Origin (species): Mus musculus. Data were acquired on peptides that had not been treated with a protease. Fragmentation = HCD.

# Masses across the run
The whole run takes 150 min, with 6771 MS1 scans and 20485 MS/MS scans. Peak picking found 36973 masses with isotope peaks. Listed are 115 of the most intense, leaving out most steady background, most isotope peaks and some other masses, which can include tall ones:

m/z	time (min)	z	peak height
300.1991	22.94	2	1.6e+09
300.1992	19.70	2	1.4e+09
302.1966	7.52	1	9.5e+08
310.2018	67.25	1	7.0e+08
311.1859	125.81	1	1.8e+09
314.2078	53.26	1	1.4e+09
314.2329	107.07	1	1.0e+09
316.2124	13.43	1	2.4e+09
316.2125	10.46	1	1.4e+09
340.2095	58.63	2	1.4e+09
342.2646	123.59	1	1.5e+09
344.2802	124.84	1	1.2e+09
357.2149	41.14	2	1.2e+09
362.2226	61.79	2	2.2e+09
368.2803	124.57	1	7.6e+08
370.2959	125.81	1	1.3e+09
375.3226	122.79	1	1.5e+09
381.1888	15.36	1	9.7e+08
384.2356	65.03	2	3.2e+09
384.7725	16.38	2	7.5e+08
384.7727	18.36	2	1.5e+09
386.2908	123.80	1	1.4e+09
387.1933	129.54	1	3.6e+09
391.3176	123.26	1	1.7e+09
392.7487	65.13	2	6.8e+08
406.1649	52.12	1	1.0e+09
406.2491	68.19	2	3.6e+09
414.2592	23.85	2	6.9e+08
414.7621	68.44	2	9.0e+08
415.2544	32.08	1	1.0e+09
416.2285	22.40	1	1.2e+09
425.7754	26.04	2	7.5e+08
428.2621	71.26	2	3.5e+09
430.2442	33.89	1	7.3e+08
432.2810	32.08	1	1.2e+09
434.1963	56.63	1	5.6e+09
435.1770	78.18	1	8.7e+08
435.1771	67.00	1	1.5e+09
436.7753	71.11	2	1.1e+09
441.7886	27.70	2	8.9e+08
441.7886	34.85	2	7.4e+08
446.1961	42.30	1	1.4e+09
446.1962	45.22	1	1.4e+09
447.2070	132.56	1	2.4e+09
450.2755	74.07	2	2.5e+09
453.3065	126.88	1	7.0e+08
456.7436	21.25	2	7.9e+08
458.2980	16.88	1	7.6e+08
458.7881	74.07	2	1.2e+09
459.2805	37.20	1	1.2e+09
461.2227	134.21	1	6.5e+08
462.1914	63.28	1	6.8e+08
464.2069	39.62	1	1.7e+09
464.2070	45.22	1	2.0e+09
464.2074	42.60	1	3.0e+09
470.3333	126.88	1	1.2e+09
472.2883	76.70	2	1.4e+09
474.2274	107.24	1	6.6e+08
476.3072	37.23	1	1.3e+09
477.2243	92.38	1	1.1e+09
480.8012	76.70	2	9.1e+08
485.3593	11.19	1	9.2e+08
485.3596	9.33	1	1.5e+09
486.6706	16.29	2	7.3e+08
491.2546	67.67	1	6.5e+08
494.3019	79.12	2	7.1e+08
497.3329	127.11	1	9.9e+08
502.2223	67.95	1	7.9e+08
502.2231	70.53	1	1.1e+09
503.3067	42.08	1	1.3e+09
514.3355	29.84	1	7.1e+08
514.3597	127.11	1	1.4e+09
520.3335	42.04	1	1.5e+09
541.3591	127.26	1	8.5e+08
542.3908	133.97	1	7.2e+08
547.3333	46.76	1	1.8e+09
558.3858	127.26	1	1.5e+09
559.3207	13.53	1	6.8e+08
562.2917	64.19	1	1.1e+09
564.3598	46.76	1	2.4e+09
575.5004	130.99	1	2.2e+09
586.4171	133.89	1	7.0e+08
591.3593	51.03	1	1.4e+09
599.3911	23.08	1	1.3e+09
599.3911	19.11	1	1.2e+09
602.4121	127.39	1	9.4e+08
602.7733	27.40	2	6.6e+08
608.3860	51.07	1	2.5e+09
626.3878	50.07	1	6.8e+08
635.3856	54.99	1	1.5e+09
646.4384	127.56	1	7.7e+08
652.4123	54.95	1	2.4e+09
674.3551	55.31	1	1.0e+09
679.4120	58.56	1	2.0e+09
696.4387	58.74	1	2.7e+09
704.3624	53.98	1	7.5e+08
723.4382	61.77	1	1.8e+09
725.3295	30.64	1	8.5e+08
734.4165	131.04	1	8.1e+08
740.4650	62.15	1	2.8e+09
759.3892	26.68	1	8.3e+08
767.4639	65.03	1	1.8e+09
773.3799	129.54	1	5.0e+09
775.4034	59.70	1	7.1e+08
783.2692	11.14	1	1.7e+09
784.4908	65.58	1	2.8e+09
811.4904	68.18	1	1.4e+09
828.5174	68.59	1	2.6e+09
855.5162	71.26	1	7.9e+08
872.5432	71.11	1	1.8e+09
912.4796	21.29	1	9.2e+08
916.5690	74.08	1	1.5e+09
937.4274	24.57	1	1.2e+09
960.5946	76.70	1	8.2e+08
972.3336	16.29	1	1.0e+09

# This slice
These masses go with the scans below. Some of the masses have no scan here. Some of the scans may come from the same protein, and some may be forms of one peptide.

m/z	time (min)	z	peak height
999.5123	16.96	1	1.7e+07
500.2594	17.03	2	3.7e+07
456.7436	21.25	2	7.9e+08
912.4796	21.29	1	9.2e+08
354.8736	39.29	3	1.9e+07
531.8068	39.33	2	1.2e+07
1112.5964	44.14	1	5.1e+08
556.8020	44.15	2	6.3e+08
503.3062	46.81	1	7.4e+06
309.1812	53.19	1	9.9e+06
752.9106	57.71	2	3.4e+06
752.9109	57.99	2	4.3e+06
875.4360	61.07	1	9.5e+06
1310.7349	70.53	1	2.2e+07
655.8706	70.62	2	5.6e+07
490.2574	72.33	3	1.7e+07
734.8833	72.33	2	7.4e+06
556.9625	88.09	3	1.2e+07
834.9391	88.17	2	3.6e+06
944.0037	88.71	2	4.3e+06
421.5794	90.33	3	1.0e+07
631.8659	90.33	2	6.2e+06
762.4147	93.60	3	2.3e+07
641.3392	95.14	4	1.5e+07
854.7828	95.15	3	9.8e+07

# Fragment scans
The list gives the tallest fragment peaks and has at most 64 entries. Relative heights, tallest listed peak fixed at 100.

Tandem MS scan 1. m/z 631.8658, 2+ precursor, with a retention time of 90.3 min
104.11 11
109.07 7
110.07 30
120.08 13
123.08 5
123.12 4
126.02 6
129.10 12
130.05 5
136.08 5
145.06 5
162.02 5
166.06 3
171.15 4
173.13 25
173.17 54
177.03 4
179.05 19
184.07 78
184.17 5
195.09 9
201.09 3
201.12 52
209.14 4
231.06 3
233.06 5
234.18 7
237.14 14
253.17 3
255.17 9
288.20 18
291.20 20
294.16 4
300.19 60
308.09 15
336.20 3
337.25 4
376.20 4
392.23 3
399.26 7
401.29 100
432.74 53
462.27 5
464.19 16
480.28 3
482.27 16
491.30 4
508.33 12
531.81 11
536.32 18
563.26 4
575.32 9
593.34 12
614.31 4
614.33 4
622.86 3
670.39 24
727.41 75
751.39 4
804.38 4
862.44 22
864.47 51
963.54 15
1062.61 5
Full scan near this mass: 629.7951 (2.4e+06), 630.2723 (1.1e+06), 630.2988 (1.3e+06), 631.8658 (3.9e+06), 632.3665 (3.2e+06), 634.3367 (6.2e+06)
Assignment: SLVVHGPGDIRL, probability 99%
From: Sorbitol dehydrogenase (Sord, Q64442)
Labelled peaks: imm H at 110.07, a2+ at 173.13, int(HG) at 195.09, b2+ at 201.12, int(VH-CO) at 209.14, int(VH) at 237.14, y2+ at 288.20, int(VHG) at 294.16, b3+ at 300.19, int(VVH) at 336.20, b4+ at 399.26, y3+ at 401.29, y8++ at 432.74, y9++ at 482.27, a5+ at 508.33, y10++ at 531.81, b5+ at 536.32, b6+ at 593.34, precursor-H2O++ at 622.86, y6+ at 670.39, y7+ at 727.41, b9+ at 862.44, y8+ at 864.47, y9+ at 963.54, y10+ at 1062.61

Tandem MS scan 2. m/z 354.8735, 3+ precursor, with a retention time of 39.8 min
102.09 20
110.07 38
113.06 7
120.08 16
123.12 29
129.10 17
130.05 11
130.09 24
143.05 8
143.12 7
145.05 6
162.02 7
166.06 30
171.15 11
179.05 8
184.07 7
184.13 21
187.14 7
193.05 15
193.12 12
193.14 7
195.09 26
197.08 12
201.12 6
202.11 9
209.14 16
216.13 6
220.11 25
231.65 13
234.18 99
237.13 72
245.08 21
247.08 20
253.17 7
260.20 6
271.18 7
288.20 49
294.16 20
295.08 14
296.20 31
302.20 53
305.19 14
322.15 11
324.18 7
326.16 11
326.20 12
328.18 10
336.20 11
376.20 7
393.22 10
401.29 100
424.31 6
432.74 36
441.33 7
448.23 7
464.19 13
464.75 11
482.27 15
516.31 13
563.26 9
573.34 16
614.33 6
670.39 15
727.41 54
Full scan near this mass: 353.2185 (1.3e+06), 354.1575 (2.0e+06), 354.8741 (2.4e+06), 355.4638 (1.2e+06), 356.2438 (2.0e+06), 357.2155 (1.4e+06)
Relative to scan 1, the neutral mass is about 200.12 Da lighter. Recurring here: scan 1's y2+, y3+, y6+, y7+, y8++ and y9++. Moved by the same mass: scan 1's b5+ to 336.20 (b3+ here), b6+ to 393.22 (b4+ here).
Assignment: VVHGPGDIRL, probability 99%
From: Sorbitol dehydrogenase (Sord, Q64442)
Labelled peaks: imm H at 110.07, a2+ at 171.15, y2-NH3+ at 271.18, y2+ at 288.20, int(VHG) at 294.16, b3+ at 336.20, b4+ at 393.22, y3+ at 401.29, y8++ at 432.74, y9++ at 482.27, y4+ at 516.31, y5+ at 573.34, y6+ at 670.39, y7+ at 727.41

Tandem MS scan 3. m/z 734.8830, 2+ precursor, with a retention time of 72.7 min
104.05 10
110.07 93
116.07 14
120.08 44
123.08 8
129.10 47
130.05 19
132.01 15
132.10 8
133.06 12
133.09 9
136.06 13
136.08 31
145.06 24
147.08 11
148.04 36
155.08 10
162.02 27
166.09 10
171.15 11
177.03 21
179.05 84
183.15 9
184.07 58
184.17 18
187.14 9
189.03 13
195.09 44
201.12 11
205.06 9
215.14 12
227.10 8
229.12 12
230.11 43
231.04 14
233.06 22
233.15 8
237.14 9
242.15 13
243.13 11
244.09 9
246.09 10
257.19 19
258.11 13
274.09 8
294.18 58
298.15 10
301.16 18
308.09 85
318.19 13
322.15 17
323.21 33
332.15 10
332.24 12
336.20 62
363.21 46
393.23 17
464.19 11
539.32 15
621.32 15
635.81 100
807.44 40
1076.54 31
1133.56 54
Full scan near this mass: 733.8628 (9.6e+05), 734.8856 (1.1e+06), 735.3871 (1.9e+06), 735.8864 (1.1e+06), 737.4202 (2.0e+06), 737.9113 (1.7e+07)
Compared with scan 2, the neutral mass is about 406.15 Da heavier. The peaks in common include scan 2's b3+ and b4+. Shifted by that mass, divided by the ion's charge: that scan's y3+ to 807.44 (y6+ here), y6+ to 1076.54 (y9+ here), y7+ to 1133.56 (y10+ here), y8++ to 635.81 (y11++ here).
Assignment: VVHGPGDIRLENY, probability 90%
From: Sorbitol dehydrogenase (Sord, Q64442)
Labelled peaks: imm H at 110.07, imm Y at 136.08, a2+ at 171.15, b3-H2O+ at 318.19, b3+ at 336.20, b4+ at 393.23, y11++ at 635.81, y6+ at 807.44, y9+ at 1076.54, y10+ at 1133.56

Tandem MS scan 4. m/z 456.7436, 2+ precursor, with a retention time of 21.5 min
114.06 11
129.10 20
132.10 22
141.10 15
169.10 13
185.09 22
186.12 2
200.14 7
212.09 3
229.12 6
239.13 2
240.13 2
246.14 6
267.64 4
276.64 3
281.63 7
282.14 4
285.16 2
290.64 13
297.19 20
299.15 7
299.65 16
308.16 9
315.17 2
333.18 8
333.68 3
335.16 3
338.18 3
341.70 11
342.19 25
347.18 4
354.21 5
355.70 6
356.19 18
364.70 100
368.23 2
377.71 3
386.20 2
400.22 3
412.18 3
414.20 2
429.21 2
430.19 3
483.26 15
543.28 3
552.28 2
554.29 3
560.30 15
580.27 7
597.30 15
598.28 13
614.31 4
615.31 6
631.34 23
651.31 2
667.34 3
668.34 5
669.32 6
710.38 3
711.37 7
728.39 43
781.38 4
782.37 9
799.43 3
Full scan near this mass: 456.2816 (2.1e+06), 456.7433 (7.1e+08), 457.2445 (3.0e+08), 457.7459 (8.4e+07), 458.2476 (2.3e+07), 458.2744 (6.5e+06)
Assignment: (+42.01)-AAPAKGENL, probability 99%
From: Sorbitol dehydrogenase (Sord, Q64442)
Labelled peaks: b1+ at 114.06, y1+ at 132.10, int(AP-CO) at 141.10, int(AP) at 169.10, b2+ at 185.09, int(KG) at 186.12, int(AK) at 200.14, y2-NH3+ at 229.12, int(APA) at 240.13, y2+ at 246.14, b3+ at 282.14, int(PAK) at 297.19, int(KGE) at 315.17, int(PAKG) at 354.21, y7-H2O++ at 355.70, y7-NH3++ at 356.19, y7++ at 364.70, int(APAK) at 368.23, int(AKGE) at 386.20, y8++ at 400.22, y4-H2O+ at 414.20, int(KGEN) at 429.21, int(PAKGE) at 483.26, y5-NH3+ at 543.28, y5+ at 560.30, int(PAKGEN) at 597.30, y6-NH3+ at 614.31, y6+ at 631.34, b7+ at 667.34, y7-H2O+ at 710.38, y7-NH3+ at 711.37, y7+ at 728.39, b8+ at 781.38, y8+ at 799.43

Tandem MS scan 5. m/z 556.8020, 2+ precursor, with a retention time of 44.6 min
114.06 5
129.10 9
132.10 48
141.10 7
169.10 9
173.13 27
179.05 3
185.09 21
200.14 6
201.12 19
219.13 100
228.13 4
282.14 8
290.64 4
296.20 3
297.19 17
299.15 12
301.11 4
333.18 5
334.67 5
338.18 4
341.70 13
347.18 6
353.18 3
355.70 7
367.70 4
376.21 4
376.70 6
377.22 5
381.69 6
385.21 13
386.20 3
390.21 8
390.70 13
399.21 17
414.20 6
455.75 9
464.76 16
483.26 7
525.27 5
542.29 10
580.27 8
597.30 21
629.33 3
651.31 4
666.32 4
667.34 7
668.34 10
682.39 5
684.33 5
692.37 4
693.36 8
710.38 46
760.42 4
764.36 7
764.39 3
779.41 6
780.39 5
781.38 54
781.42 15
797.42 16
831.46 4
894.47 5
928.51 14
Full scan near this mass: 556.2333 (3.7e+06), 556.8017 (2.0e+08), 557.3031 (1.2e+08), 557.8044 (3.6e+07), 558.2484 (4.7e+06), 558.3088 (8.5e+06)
Compared with scan 4, the neutral mass is about 200.12 Da heavier. Shared peaks include that scan's b1+, b2+, b3+, b7+, b8+ and y1+. Shifted by that mass, divided by the ion's charge: that scan's y5+ to 760.42 (y7+ here), y6+ to 831.46 (y8+ here), y7+ to 928.51 (y9+ here), y7++ to 464.76 (y9++ here).
Assignment: (+42.01)-AAPAKGENLSL, probability 99%
From: Sorbitol dehydrogenase (Sord, Q64442)
Labelled peaks: b1+ at 114.06, y1+ at 132.10, int(AP-CO) at 141.10, int(AP) at 169.10, b2+ at 185.09, int(AK) at 200.14, y2-H2O+ at 201.12, y2+ at 219.13, int(NL) at 228.13, b3+ at 282.14, int(PAK) at 297.19, int(GEN) at 301.11, b4+ at 353.18, int(AKGE) at 386.20, int(GENL) at 414.20, y9-H2O++ at 455.75, y9++ at 464.76, int(PAKGE) at 483.26, int(PAKGEN) at 597.30, b7+ at 667.34, y7+ at 760.42, b8-NH3+ at 764.36, b8+ at 781.38, y8+ at 831.46, b9+ at 894.47, y9+ at 928.51

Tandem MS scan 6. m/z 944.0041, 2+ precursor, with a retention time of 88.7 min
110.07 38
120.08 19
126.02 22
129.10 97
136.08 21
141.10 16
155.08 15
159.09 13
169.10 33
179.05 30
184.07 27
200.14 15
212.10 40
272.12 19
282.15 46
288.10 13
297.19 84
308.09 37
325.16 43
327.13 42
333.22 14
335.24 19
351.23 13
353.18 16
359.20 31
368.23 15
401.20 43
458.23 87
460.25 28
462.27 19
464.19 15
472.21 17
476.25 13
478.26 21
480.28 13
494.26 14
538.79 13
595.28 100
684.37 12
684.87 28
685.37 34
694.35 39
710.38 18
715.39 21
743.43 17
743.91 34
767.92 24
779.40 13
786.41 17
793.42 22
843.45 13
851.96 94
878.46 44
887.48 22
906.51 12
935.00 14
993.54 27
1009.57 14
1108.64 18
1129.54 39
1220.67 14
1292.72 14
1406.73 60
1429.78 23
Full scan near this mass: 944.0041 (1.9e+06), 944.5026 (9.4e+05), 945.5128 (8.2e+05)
Compared with scan 5, this peptide measures about 774.40 Da heavier. Shared peaks include that scan's b3+ and b4+. Moved by the same mass, divided by the ion's charge: that scan's y1+ to 906.51 (y9+ here), y2+ to 993.54 (y10+ here), y9++ to 851.96 (y17++ here).
Assignment: (+42.01)-AAPAKGENLSLVVHGPGDI, probability 99%
From: Sorbitol dehydrogenase (Sord, Q64442)
Labelled peaks: imm H at 110.07, int(AP-CO) at 141.10, int(GP) at 155.08, int(AP) at 169.10, int(AK) at 200.14, int(GPG) at 212.10, b3+ at 282.15, int(PAK) at 297.19, int(GPGD) at 327.13, b4+ at 353.18, int(APAK) at 368.23, y4+ at 401.20, y5+ at 458.23, b11-H2O++ at 538.79, y6+ at 595.28, y7+ at 694.35, b14++ at 715.39, b15++ at 743.91, y15++ at 767.92, y8+ at 793.42, y17-NH3++ at 843.45, y17++ at 851.96, b18++ at 878.46, y18++ at 887.48, y9+ at 906.51, precursor-H2O++ at 935.00, y10+ at 993.54, y12+ at 1220.67, b13+ at 1292.72, y14+ at 1406.73, b14+ at 1429.78

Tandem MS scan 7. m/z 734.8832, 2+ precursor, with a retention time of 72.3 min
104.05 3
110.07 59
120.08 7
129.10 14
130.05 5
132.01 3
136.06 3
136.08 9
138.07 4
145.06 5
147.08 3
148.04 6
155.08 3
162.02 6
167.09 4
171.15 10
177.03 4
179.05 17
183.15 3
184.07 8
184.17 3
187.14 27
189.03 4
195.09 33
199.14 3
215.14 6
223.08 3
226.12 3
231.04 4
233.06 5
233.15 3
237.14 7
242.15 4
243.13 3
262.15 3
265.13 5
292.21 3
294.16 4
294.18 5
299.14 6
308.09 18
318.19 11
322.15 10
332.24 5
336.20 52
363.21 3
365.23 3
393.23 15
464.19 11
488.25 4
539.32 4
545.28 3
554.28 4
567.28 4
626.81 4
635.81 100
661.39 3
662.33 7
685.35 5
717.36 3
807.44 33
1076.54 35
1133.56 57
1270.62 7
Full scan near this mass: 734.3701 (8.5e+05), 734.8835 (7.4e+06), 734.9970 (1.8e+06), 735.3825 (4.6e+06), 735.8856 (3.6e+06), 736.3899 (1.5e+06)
The same precursor as scan 3 and at about the same time. The peaks in common include that scan's b3+, b4+, y6+, y9+, y10+ and y11++.
Assignment: VVHGPGDIRLENY, probability 90%
From: Sorbitol dehydrogenase (Sord, Q64442)
Labelled peaks: imm H at 110.07, imm Y at 136.08, int(GP) at 155.08, int(HG-CO) at 167.09, a2+ at 171.15, int(HG) at 195.09, b2+ at 199.14, int(LE-CO) at 215.14, int(VH) at 237.14, int(LE) at 243.13, int(VHG) at 294.16, b3-H2O+ at 318.19, b3+ at 336.20, a4+ at 365.23, b4+ at 393.23, y10++ at 567.28, y11-H2O++ at 626.81, y11++ at 635.81, b7+ at 662.33, y12++ at 685.35, y6+ at 807.44, y9+ at 1076.54, y10+ at 1133.56, y11+ at 1270.62

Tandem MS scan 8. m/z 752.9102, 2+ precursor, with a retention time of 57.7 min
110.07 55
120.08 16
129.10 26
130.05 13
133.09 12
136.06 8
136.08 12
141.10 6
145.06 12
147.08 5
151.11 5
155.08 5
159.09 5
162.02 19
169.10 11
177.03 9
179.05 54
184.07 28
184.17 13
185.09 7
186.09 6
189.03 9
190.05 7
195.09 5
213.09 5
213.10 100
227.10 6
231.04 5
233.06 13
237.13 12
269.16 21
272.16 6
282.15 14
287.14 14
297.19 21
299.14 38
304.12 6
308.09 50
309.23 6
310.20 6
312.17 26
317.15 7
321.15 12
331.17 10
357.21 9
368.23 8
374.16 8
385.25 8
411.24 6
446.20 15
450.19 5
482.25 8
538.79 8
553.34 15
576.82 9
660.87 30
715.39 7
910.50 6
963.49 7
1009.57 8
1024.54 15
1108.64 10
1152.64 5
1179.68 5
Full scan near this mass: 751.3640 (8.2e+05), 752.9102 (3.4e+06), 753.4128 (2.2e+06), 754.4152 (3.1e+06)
Against scan 6, this peptide measures about 382.19 Da lighter. Recurring here: scan 6's b3+ and b14++. Shifted by that mass, divided by the ion's charge: scan 6's y6+ to 213.10 (y2+ here), y7+ to 312.17 (y3+ here), y8+ to 411.24 (y4+ here), y14+ to 1024.54 (y10+ here), y15++ to 576.82 (y11++ here).
Assignment: (+42.01)-AAPAKGENLSLVVHG, probability 99%
From: Sorbitol dehydrogenase (Sord, Q64442)
Labelled peaks: imm H at 110.07, b2+ at 185.09, y2-H2O+ at 195.09, y2+ at 213.10, b3+ at 282.15, int(PAK) at 297.19, y3+ at 312.17, int(APAK) at 368.23, y4+ at 411.24, b10-H2O++ at 482.25, b11-H2O++ at 538.79, y11++ at 576.82, y13++ at 660.87, b14++ at 715.39, b10-H2O+ at 963.49, y10+ at 1024.54, y11+ at 1152.64

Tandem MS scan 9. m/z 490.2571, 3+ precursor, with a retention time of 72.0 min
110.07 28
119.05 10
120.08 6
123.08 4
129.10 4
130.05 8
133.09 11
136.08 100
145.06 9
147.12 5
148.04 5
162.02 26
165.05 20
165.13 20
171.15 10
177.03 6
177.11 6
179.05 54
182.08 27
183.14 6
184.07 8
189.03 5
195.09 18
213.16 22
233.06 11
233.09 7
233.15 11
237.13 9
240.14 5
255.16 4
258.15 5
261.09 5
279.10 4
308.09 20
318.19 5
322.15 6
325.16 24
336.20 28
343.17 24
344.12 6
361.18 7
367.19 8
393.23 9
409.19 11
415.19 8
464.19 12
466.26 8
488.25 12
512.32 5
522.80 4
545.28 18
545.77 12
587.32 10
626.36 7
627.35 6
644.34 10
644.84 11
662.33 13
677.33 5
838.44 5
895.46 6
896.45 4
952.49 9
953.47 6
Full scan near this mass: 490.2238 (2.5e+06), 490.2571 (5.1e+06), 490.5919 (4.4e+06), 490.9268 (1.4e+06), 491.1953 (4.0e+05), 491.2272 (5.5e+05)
Same neutral mass as scan 7, in a different charge state and at about the same time. Shared peaks include scan 7's b3+, b4+ and b7+.
Assignment: VVHGPGDIRLENY, probability 99%
From: Sorbitol dehydrogenase (Sord, Q64442)
Labelled peaks: imm H at 110.07, imm Y at 136.08, a2+ at 171.15, y1+ at 182.08, y2-NH3+ at 279.10, b3-H2O+ at 318.19, b3+ at 336.20, b4+ at 393.23, b9++ at 466.26, int(IRLE) at 512.32, b10++ at 522.80, b11++ at 587.32, b12++ at 644.34, b7+ at 662.33, y5-NH3+ at 677.33

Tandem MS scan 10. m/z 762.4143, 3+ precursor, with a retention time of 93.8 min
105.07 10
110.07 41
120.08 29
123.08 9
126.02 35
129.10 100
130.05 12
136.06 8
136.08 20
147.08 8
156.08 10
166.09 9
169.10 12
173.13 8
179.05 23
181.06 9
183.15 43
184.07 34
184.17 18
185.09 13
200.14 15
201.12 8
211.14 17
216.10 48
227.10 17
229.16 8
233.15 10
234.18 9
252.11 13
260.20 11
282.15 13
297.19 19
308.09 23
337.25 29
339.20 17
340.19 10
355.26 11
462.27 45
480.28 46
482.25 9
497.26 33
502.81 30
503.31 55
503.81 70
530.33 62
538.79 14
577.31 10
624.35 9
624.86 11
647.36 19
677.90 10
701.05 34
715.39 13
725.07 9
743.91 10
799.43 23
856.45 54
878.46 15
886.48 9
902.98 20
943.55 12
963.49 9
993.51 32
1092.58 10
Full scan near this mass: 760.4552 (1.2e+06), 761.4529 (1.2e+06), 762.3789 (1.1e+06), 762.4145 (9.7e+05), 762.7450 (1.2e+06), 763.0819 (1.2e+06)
Compared with scan 6, the neutral mass is about 398.23 Da heavier. Shared peaks include that scan's b3+, b14++, b15++ and b18++. Moved by the same mass: that scan's y4+ to 799.43 (y7+ here), y5+ to 856.45 (y8+ here), y6+ to 993.51 (y9+ here), y7+ to 1092.58 (y10+ here).
Assignment: (+42.01)-AAPAKGENLSLVVHGPGDIRLE, probability 90%
From: Sorbitol dehydrogenase (Sord, Q64442)
Labelled peaks: imm H at 110.07, y1-H2O+ at 130.05, b2+ at 185.09, b3+ at 282.15, int(PAK) at 297.19, b10-H2O++ at 482.25, y9++ at 497.26, y4+ at 530.33, b11-H2O++ at 538.79, y20+++ at 701.05, b14++ at 715.39, b15++ at 743.91, y7+ at 799.43, y8+ at 856.45, b18++ at 878.46, y17++ at 902.98, b10-H2O+ at 963.49, y9+ at 993.51, y10+ at 1092.58

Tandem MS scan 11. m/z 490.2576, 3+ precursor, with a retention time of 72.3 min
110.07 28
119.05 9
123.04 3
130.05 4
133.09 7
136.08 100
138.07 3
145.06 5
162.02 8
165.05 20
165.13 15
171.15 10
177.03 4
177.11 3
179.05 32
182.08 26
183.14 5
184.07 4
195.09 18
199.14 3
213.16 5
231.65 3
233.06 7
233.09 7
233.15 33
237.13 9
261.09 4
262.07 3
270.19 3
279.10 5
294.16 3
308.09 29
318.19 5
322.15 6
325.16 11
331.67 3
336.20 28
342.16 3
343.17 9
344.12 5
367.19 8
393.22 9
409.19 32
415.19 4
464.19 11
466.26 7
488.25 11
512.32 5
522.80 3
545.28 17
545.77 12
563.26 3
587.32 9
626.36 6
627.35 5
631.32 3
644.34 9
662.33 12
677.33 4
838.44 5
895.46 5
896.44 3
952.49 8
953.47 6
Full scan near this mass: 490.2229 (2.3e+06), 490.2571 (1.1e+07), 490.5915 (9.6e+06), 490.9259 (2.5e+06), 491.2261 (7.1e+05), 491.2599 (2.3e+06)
Same neutral mass as scan 7, at another charge and at about the same time. The peaks in common include that scan's b2+, b3+, b4+ and b7+.
Assignment: VVHGPGDIRLENY, probability 99%
From: Sorbitol dehydrogenase (Sord, Q64442)
Labelled peaks: imm H at 110.07, imm Y at 136.08, a2+ at 171.15, y1+ at 182.08, b2+ at 199.14, y2-NH3+ at 279.10, int(VHG) at 294.16, b3-H2O+ at 318.19, b7++ at 331.67, b3+ at 336.20, b4+ at 393.22, b9++ at 466.26, int(IRLE) at 512.32, b10++ at 522.80, b11++ at 587.32, b12++ at 644.34, b7+ at 662.33, y5-NH3+ at 677.33

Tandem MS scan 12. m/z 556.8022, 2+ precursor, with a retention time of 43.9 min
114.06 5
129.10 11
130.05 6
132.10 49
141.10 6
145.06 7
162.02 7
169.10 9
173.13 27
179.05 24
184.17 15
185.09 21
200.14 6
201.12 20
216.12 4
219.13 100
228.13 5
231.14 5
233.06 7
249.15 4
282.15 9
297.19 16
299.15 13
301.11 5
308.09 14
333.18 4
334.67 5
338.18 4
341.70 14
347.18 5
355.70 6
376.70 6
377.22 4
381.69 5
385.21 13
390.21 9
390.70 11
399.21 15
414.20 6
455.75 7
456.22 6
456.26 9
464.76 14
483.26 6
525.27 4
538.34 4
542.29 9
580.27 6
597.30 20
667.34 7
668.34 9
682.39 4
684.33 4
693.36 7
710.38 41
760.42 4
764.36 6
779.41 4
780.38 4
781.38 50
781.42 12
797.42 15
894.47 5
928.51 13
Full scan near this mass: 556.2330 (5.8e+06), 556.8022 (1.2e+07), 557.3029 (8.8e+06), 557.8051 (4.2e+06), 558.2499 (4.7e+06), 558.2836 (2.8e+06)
The same precursor as scan 5. Recurring here: that scan's b7+, b8+, b9+, y1+, y2+, y7+, y9+ and y9++.
Assignment: (+42.01)-AAPAKGENLSL, probability 99%
From: Sorbitol dehydrogenase (Sord, Q64442)
Labelled peaks: b1+ at 114.06, y1+ at 132.10, b2+ at 185.09, y2-H2O+ at 201.12, y2+ at 219.13, b3+ at 282.15, int(PAK) at 297.19, int(GEN) at 301.11, int(GENL) at 414.20, y9-H2O++ at 455.75, y9++ at 464.76, int(PAKGE) at 483.26, int(PAKGEN) at 597.30, b7+ at 667.34, y7+ at 760.42, b8-NH3+ at 764.36, b8+ at 781.38, b9+ at 894.47, y9+ at 928.51

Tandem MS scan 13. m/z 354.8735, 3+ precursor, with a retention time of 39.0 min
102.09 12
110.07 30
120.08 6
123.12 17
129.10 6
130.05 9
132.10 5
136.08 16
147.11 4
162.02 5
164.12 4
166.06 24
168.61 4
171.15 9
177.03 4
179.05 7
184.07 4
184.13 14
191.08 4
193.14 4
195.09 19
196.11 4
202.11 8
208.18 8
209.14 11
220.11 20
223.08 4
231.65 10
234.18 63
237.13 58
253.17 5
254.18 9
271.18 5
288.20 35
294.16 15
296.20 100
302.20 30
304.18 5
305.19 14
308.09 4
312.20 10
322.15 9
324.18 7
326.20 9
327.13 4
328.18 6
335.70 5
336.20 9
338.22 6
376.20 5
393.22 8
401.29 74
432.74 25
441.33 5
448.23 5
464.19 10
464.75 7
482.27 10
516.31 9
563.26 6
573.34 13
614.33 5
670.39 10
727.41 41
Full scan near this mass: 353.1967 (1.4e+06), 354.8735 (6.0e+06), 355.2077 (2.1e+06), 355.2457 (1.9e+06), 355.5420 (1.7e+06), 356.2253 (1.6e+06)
The same precursor as scan 2. The peaks in common include that scan's y2+, y3+, y4+, y5+, y6+, y7+, y8++ and y9++.
Assignment: VVHGPGDIRL, probability 99%
From: Sorbitol dehydrogenase (Sord, Q64442)
Labelled peaks: imm H at 110.07, y1+ at 132.10, b3++ at 168.61, a2+ at 171.15, y2-NH3+ at 271.18, y2+ at 288.20, int(VHG) at 294.16, int(GPGD) at 327.13, y6++ at 335.70, b3+ at 336.20, b4+ at 393.22, y3+ at 401.29, y8++ at 432.74, y9++ at 482.27, y4+ at 516.31, y5+ at 573.34, y6+ at 670.39, y7+ at 727.41

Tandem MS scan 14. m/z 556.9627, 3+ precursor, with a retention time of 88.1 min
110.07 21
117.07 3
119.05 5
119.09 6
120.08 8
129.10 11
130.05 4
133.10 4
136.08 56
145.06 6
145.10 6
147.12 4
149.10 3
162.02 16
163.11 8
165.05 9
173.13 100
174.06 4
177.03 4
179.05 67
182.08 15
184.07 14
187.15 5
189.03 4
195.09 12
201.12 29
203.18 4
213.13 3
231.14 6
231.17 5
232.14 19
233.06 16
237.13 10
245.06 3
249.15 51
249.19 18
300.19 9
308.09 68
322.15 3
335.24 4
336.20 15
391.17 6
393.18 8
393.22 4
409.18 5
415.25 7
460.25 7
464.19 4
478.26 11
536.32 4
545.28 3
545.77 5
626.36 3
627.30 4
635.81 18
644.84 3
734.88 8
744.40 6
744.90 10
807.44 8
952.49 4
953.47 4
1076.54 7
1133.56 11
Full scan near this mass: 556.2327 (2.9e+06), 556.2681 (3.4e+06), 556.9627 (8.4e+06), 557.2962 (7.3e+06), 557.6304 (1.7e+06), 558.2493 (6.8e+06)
Compared with scan 7, the neutral mass is about 200.11 Da heavier. Shared peaks include that scan's y6+, y9+, y10+ and y11++. Moved by the same mass: scan 7's b3+ to 536.32 (b5+ here).
Assignment: SLVVHGPGDIRLENY, probability 99%
From: Sorbitol dehydrogenase (Sord, Q64442)
Labelled peaks: imm H at 110.07, imm Y at 136.08, a2+ at 173.13, y1+ at 182.08, b2+ at 201.12, b3+ at 300.19, int(VVH) at 336.20, int(VVHG) at 393.22, b5+ at 536.32, y11-NH3++ at 627.30, y11++ at 635.81, y13++ at 734.88, b14++ at 744.40, y6+ at 807.44, y9+ at 1076.54, y10+ at 1133.56

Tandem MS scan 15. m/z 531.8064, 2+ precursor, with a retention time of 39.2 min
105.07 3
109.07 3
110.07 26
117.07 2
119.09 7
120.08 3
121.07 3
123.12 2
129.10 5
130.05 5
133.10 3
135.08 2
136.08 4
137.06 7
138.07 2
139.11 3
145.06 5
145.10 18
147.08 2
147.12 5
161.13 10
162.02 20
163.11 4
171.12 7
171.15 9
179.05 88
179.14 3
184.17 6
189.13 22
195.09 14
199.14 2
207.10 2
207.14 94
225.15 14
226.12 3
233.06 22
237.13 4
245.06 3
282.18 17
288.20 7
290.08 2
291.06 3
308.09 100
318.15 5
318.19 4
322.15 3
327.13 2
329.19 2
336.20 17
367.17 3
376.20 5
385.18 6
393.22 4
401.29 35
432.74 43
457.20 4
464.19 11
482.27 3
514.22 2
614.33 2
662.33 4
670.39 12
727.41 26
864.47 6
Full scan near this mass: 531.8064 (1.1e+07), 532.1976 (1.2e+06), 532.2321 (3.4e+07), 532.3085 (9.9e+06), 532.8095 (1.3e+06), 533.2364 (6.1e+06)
The same neutral mass as scan 2, in a different charge state. Recurring here: that scan's b3+, b4+, y2+, y3+, y6+, y7+, y8++ and y9++.
Assignment: VVHGPGDIRL, probability 99%
From: Sorbitol dehydrogenase (Sord, Q64442)
Labelled peaks: imm H at 110.07, a2+ at 171.15, b2+ at 199.14, y2+ at 288.20, b3-H2O+ at 318.19, int(GPGD) at 327.13, b3+ at 336.20, b4+ at 393.22, y3+ at 401.29, y8++ at 432.74, y9++ at 482.27, b7+ at 662.33, y6+ at 670.39, y7+ at 727.41, y8+ at 864.47

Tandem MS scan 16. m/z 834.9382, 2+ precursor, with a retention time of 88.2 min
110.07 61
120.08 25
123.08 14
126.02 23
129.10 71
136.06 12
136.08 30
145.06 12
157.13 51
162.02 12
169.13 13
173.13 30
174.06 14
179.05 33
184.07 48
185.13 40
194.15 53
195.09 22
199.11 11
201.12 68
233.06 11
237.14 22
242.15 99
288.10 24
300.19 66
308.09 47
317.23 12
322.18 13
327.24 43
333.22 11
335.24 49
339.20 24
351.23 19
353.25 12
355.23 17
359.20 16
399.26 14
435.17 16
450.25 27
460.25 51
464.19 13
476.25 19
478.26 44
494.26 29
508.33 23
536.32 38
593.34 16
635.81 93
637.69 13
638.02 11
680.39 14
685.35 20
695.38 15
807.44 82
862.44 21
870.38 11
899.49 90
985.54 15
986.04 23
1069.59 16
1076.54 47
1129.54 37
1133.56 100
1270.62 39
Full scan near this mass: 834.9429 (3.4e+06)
Same neutral mass as scan 14, in a different charge state and at about the same time. The peaks in common include scan 14's b2+, b3+, b5+, y6+, y9+, y10+ and y11++.
Assignment: SLVVHGPGDIRLENY, probability 90%
From: Sorbitol dehydrogenase (Sord, Q64442)
Labelled peaks: imm H at 110.07, imm Y at 136.08, a2+ at 173.13, b2+ at 201.12, b3+ at 300.19, b4+ at 399.26, a5+ at 508.33, b5+ at 536.32, b6+ at 593.34, y11++ at 635.81, y12++ at 685.35, y6+ at 807.44, b9+ at 862.44, y9+ at 1076.54, y10+ at 1133.56, y11+ at 1270.62

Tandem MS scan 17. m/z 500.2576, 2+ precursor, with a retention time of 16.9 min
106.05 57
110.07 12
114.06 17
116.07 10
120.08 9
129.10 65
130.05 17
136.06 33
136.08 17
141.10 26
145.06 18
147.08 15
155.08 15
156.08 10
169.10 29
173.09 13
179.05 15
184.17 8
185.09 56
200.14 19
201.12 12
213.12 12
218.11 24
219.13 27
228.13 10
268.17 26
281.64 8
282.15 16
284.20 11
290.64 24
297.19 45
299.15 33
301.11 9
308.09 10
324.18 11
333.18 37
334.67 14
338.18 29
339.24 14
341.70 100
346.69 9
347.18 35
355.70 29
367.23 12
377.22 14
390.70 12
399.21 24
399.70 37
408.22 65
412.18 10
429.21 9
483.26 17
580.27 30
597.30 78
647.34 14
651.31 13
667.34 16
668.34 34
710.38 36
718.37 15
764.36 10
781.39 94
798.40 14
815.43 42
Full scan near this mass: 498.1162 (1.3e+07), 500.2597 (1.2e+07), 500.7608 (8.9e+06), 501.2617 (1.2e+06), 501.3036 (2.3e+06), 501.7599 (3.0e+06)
Relative to scan 4, the neutral mass is about 87.03 Da heavier. Recurring here: that scan's b1+, b2+, b3+, b7+ and b8+. Moved by the same mass, divided by the ion's charge: that scan's y1+ to 219.13 (y2+ here), y5+ to 647.34 (y6+ here), y6+ to 718.37 (y7+ here), y7+ to 815.43 (y8+ here), y7++ to 408.22 (y8++ here).
Assignment: (+42.01)-AAPAKGENLS, probability 99%
From: Sorbitol dehydrogenase (Sord, Q64442)
Labelled peaks: y1+ at 106.05, b1+ at 114.06, b2+ at 185.09, y2-H2O+ at 201.12, y2+ at 219.13, b3+ at 282.15, int(PAK) at 297.19, int(GEN) at 301.11, y8-H2O++ at 399.21, y8-NH3++ at 399.70, y8++ at 408.22, int(KGEN) at 429.21, int(PAKGE) at 483.26, int(PAKGEN) at 597.30, y6+ at 647.34, b7+ at 667.34, y7+ at 718.37, b8-NH3+ at 764.36, b8+ at 781.39, y8-NH3+ at 798.40, y8+ at 815.43

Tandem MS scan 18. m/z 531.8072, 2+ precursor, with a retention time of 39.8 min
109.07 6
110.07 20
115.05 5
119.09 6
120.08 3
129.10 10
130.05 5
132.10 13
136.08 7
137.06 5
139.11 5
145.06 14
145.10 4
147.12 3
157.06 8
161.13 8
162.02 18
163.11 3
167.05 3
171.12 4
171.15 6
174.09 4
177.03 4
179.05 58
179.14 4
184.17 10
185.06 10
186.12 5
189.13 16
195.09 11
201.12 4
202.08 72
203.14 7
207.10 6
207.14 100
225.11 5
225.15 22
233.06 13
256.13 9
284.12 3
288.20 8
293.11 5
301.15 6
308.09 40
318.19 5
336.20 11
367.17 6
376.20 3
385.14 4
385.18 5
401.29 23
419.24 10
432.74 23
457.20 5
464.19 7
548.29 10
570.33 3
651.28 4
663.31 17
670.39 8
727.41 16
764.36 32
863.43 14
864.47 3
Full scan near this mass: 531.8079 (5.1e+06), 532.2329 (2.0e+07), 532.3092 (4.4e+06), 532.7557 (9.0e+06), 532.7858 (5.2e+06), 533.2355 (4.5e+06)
Same neutral mass as scan 2, in a different charge state and at about the same time. Shared peaks include scan 2's b3+, y2+, y3+, y6+, y7+ and y8++.
Assignment: VVHGPGDIRL, probability 99%
From: Sorbitol dehydrogenase (Sord, Q64442)
Labelled peaks: imm H at 110.07, y1+ at 132.10, a2+ at 171.15, y2+ at 288.20, b3-H2O+ at 318.19, b3+ at 336.20, y3+ at 401.29, y8++ at 432.74, y6+ at 670.39, y7+ at 727.41, y8+ at 864.47

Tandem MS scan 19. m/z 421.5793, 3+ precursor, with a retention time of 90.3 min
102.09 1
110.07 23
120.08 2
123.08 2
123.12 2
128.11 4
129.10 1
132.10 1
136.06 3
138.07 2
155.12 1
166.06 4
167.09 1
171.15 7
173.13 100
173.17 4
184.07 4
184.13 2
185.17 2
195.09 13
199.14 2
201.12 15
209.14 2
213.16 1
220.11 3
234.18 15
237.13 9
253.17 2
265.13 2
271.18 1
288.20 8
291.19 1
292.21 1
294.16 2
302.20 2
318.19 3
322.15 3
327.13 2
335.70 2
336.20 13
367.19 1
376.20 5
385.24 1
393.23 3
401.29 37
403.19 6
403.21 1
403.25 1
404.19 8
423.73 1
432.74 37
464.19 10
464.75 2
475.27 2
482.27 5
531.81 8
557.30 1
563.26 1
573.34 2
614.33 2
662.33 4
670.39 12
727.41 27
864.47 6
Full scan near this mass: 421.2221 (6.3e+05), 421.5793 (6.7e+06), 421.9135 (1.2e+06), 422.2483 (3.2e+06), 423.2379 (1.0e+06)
The same neutral mass as scan 1, at another charge and at about the same time. Recurring here: that scan's y2+, y3+, y6+, y7+, y8+, y8++, y9++ and y10++.
Assignment: SLVVHGPGDIRL, probability 99%
From: Sorbitol dehydrogenase (Sord, Q64442)
Labelled peaks: imm H at 110.07, y1+ at 132.10, int(HG-CO) at 167.09, int(VV-CO) at 171.15, a2+ at 173.13, int(LV-CO) at 185.17, int(HG) at 195.09, int(VV) at 199.14, b2+ at 201.12, int(VH-CO) at 209.14, int(LV) at 213.16, int(VH) at 237.13, y2-NH3+ at 271.18, y2+ at 288.20, int(VHG) at 294.16, int(GPGD) at 327.13, y6++ at 335.70, int(VVH) at 336.20, int(VVHG) at 393.23, y3+ at 401.29, y8-H2O++ at 423.73, y8++ at 432.74, y9++ at 482.27, y10++ at 531.81, y5+ at 573.34, y6+ at 670.39, y7+ at 727.41, y8+ at 864.47

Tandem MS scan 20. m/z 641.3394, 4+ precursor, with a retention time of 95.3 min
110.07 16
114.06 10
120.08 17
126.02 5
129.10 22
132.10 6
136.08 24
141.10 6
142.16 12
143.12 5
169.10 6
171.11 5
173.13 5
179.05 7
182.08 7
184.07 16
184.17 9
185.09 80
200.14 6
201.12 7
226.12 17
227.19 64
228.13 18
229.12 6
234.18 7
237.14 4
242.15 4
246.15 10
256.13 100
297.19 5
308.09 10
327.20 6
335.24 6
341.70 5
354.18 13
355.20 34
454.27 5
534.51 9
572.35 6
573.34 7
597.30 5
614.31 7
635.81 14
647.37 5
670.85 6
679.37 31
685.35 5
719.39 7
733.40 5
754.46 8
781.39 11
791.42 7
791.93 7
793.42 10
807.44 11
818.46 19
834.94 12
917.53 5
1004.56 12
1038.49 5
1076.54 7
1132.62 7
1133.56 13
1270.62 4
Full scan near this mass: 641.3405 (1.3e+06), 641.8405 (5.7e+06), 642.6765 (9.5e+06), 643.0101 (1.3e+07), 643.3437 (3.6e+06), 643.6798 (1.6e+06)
Relative to scan 10, this peptide measures about 277.11 Da heavier. Shared peaks include scan 10's b2+. Shifted by that mass, divided by the ion's charge: that scan's y4+ to 807.44 (y6+ here), y7+ to 1076.54 (y9+ here), y8+ to 1133.56 (y10+ here), y9+ to 1270.62 (y11+ here), y9++ to 635.81 (y11++ here).
Assignment: (+42.01)-AAPAKGENLSLVVHGPGDIRLENY, probability 90%
From: Sorbitol dehydrogenase (Sord, Q64442)
Labelled peaks: imm H at 110.07, b1+ at 114.06, imm Y at 136.08, y1+ at 182.08, b2+ at 185.09, int(PAK) at 297.19, int(PAKGEN) at 597.30, y11++ at 635.81, y12++ at 685.35, b8+ at 781.39, y14++ at 791.42, y14++ M+1 at 791.93, y22+++ at 793.42, y6+ at 807.44, y15++ at 834.94, y9+ at 1076.54, y10+ at 1133.56, y11+ at 1270.62

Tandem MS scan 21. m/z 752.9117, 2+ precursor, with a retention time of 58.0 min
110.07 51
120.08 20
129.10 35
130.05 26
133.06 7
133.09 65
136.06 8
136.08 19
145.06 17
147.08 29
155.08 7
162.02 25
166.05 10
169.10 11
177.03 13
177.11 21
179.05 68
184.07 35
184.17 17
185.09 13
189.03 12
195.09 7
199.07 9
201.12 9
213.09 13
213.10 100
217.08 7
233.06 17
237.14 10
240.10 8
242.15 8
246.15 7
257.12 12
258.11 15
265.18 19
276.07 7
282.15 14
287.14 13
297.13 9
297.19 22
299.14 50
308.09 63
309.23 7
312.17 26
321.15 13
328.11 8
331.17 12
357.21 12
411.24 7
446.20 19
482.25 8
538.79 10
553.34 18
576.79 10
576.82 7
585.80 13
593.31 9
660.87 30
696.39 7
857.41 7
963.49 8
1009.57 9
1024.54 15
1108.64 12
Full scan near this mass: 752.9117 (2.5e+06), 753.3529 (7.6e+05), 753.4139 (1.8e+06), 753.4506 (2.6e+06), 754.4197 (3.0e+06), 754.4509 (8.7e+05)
Same precursor as scan 8 and at about the same time. Recurring here: that scan's b2+, b3+, y2+, y3+, y4+, y10+, y11++ and y13++.
Assignment: (+42.01)-AAPAKGENLSLVVHG, probability 99%
From: Sorbitol dehydrogenase (Sord, Q64442)
Labelled peaks: imm H at 110.07, b2+ at 185.09, y2-H2O+ at 195.09, y2+ at 213.10, b3+ at 282.15, int(PAK) at 297.19, y3+ at 312.17, y4+ at 411.24, b10-H2O++ at 482.25, b11-H2O++ at 538.79, y11++ at 576.82, y13++ at 660.87, y14++ at 696.39, b10-H2O+ at 963.49, y10+ at 1024.54

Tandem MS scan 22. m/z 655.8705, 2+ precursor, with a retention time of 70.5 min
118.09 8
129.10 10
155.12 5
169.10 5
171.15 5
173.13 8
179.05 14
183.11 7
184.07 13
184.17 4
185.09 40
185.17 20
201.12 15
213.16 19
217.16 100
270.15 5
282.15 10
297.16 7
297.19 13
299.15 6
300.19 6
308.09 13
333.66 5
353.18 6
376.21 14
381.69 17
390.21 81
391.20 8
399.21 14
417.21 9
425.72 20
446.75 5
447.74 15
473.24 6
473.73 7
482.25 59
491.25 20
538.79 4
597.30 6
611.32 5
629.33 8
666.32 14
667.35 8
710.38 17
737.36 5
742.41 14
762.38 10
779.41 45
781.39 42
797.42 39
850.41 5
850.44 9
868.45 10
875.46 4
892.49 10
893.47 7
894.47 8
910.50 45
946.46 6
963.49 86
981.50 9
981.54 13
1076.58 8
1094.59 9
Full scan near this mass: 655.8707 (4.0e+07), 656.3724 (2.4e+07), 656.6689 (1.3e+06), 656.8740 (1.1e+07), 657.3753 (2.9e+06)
Relative to scan 8, the neutral mass is about 194.08 Da lighter. Recurring here: that scan's b2+ and b3+. Shifted by that mass: scan 8's y3+ to 118.09 (y1+ here), y4+ to 217.16 (y2+ here).
Assignment: (+42.01)-AAPAKGENLSLVV, probability 99%
From: Sorbitol dehydrogenase (Sord, Q64442)
Labelled peaks: y1+ at 118.09, int(AP) at 169.10, int(LS-CO) at 173.13, int(LS-H2O) at 183.11, b2+ at 185.09, int(LV-CO) at 185.17, int(LS) at 201.12, int(LV) at 213.16, y2+ at 217.16, b3+ at 282.15, int(PAK) at 297.19, int(SLV) at 300.19, b4+ at 353.18, b8++ at 391.20, b9++ at 447.74, b10-H2O++ at 482.25, b10++ at 491.25, b11-H2O++ at 538.79, int(PAKGEN) at 597.30, b7+ at 667.35, b8+ at 781.39, b9+ at 894.47, b10-H2O+ at 963.49, b10+ at 981.50, b11-H2O+ at 1076.58, b11+ at 1094.59

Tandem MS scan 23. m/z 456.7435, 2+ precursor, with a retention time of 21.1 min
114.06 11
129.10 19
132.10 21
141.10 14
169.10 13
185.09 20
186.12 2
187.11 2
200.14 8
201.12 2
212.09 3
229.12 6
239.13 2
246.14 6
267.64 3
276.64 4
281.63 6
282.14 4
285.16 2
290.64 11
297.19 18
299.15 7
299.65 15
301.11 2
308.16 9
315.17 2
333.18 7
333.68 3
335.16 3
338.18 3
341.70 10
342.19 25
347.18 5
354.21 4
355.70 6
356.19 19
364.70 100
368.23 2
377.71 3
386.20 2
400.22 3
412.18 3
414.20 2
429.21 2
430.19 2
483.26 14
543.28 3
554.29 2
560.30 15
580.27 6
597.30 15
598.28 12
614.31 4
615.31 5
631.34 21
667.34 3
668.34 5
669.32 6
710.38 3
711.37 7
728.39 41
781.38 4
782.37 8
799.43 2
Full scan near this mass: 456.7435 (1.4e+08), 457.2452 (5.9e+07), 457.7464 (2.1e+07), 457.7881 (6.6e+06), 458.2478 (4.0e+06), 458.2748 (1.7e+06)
Same precursor as scan 4 and at about the same time. Recurring here: that scan's y1+, y2+, y5+, y6+, y7+, y7++, y8+ and y8++.
Assignment: (+42.01)-AAPAKGENL, probability 99%
From: Sorbitol dehydrogenase (Sord, Q64442)
Labelled peaks: b1+ at 114.06, y1+ at 132.10, int(AP-CO) at 141.10, int(AP) at 169.10, b2+ at 185.09, int(KG) at 186.12, int(AK) at 200.14, y2-NH3+ at 229.12, y2+ at 246.14, b3+ at 282.14, int(PAK) at 297.19, int(GEN) at 301.11, int(KGE) at 315.17, int(PAKG) at 354.21, y7-H2O++ at 355.70, y7-NH3++ at 356.19, y7++ at 364.70, int(APAK) at 368.23, int(AKGE) at 386.20, y8++ at 400.22, y4-H2O+ at 414.20, int(KGEN) at 429.21, int(PAKGE) at 483.26, y5-NH3+ at 543.28, y5+ at 560.30, int(PAKGEN) at 597.30, y6-NH3+ at 614.31, y6+ at 631.34, b7+ at 667.34, y7-H2O+ at 710.38, y7-NH3+ at 711.37, y7+ at 728.39, b8+ at 781.38, y8+ at 799.43

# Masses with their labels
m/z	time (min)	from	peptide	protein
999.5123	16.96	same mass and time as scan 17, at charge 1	(+42.01)-AAPAKGENLS	Sord
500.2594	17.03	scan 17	(+42.01)-AAPAKGENLS	Sord
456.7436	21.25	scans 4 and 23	(+42.01)-AAPAKGENL	Sord
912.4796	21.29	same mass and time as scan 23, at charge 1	(+42.01)-AAPAKGENL	Sord
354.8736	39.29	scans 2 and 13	VVHGPGDIRL	Sord
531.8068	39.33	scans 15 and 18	VVHGPGDIRL	Sord
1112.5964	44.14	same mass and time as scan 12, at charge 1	(+42.01)-AAPAKGENLSL	Sord
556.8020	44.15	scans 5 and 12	(+42.01)-AAPAKGENLSL	Sord
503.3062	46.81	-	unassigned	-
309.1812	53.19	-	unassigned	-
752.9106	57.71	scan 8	(+42.01)-AAPAKGENLSLVVHG	Sord
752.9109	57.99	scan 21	(+42.01)-AAPAKGENLSLVVHG	Sord
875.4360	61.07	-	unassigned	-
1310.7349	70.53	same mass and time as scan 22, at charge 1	(+42.01)-AAPAKGENLSLVV	Sord
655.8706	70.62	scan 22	(+42.01)-AAPAKGENLSLVV	Sord
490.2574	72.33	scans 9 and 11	VVHGPGDIRLENY	Sord
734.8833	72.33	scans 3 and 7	VVHGPGDIRLENY	Sord
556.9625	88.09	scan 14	SLVVHGPGDIRLENY	Sord
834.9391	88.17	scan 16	SLVVHGPGDIRLENY	Sord
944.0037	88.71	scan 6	(+42.01)-AAPAKGENLSLVVHGPGDI	Sord
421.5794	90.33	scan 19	SLVVHGPGDIRL	Sord
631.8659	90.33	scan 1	SLVVHGPGDIRL	Sord
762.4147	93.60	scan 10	(+42.01)-AAPAKGENLSLVVHGPGDIRLE	Sord
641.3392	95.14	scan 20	(+42.01)-AAPAKGENLSLVVHGPGDIRLENY	Sord
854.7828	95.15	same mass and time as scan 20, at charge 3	(+42.01)-AAPAKGENLSLVVHGPGDIRLENY	Sord

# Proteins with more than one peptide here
- Scans 1, 2, 3, 4, 5, 6, 7, 8, 9, 10, 11, 12, 13, 14, 15, 16, 17, 18, 19, 20, 21, 22 and 23: 12 peptides of Sorbitol dehydrogenase (Sord, Q64442). These scans cover residues 2-25 of its 357 residues.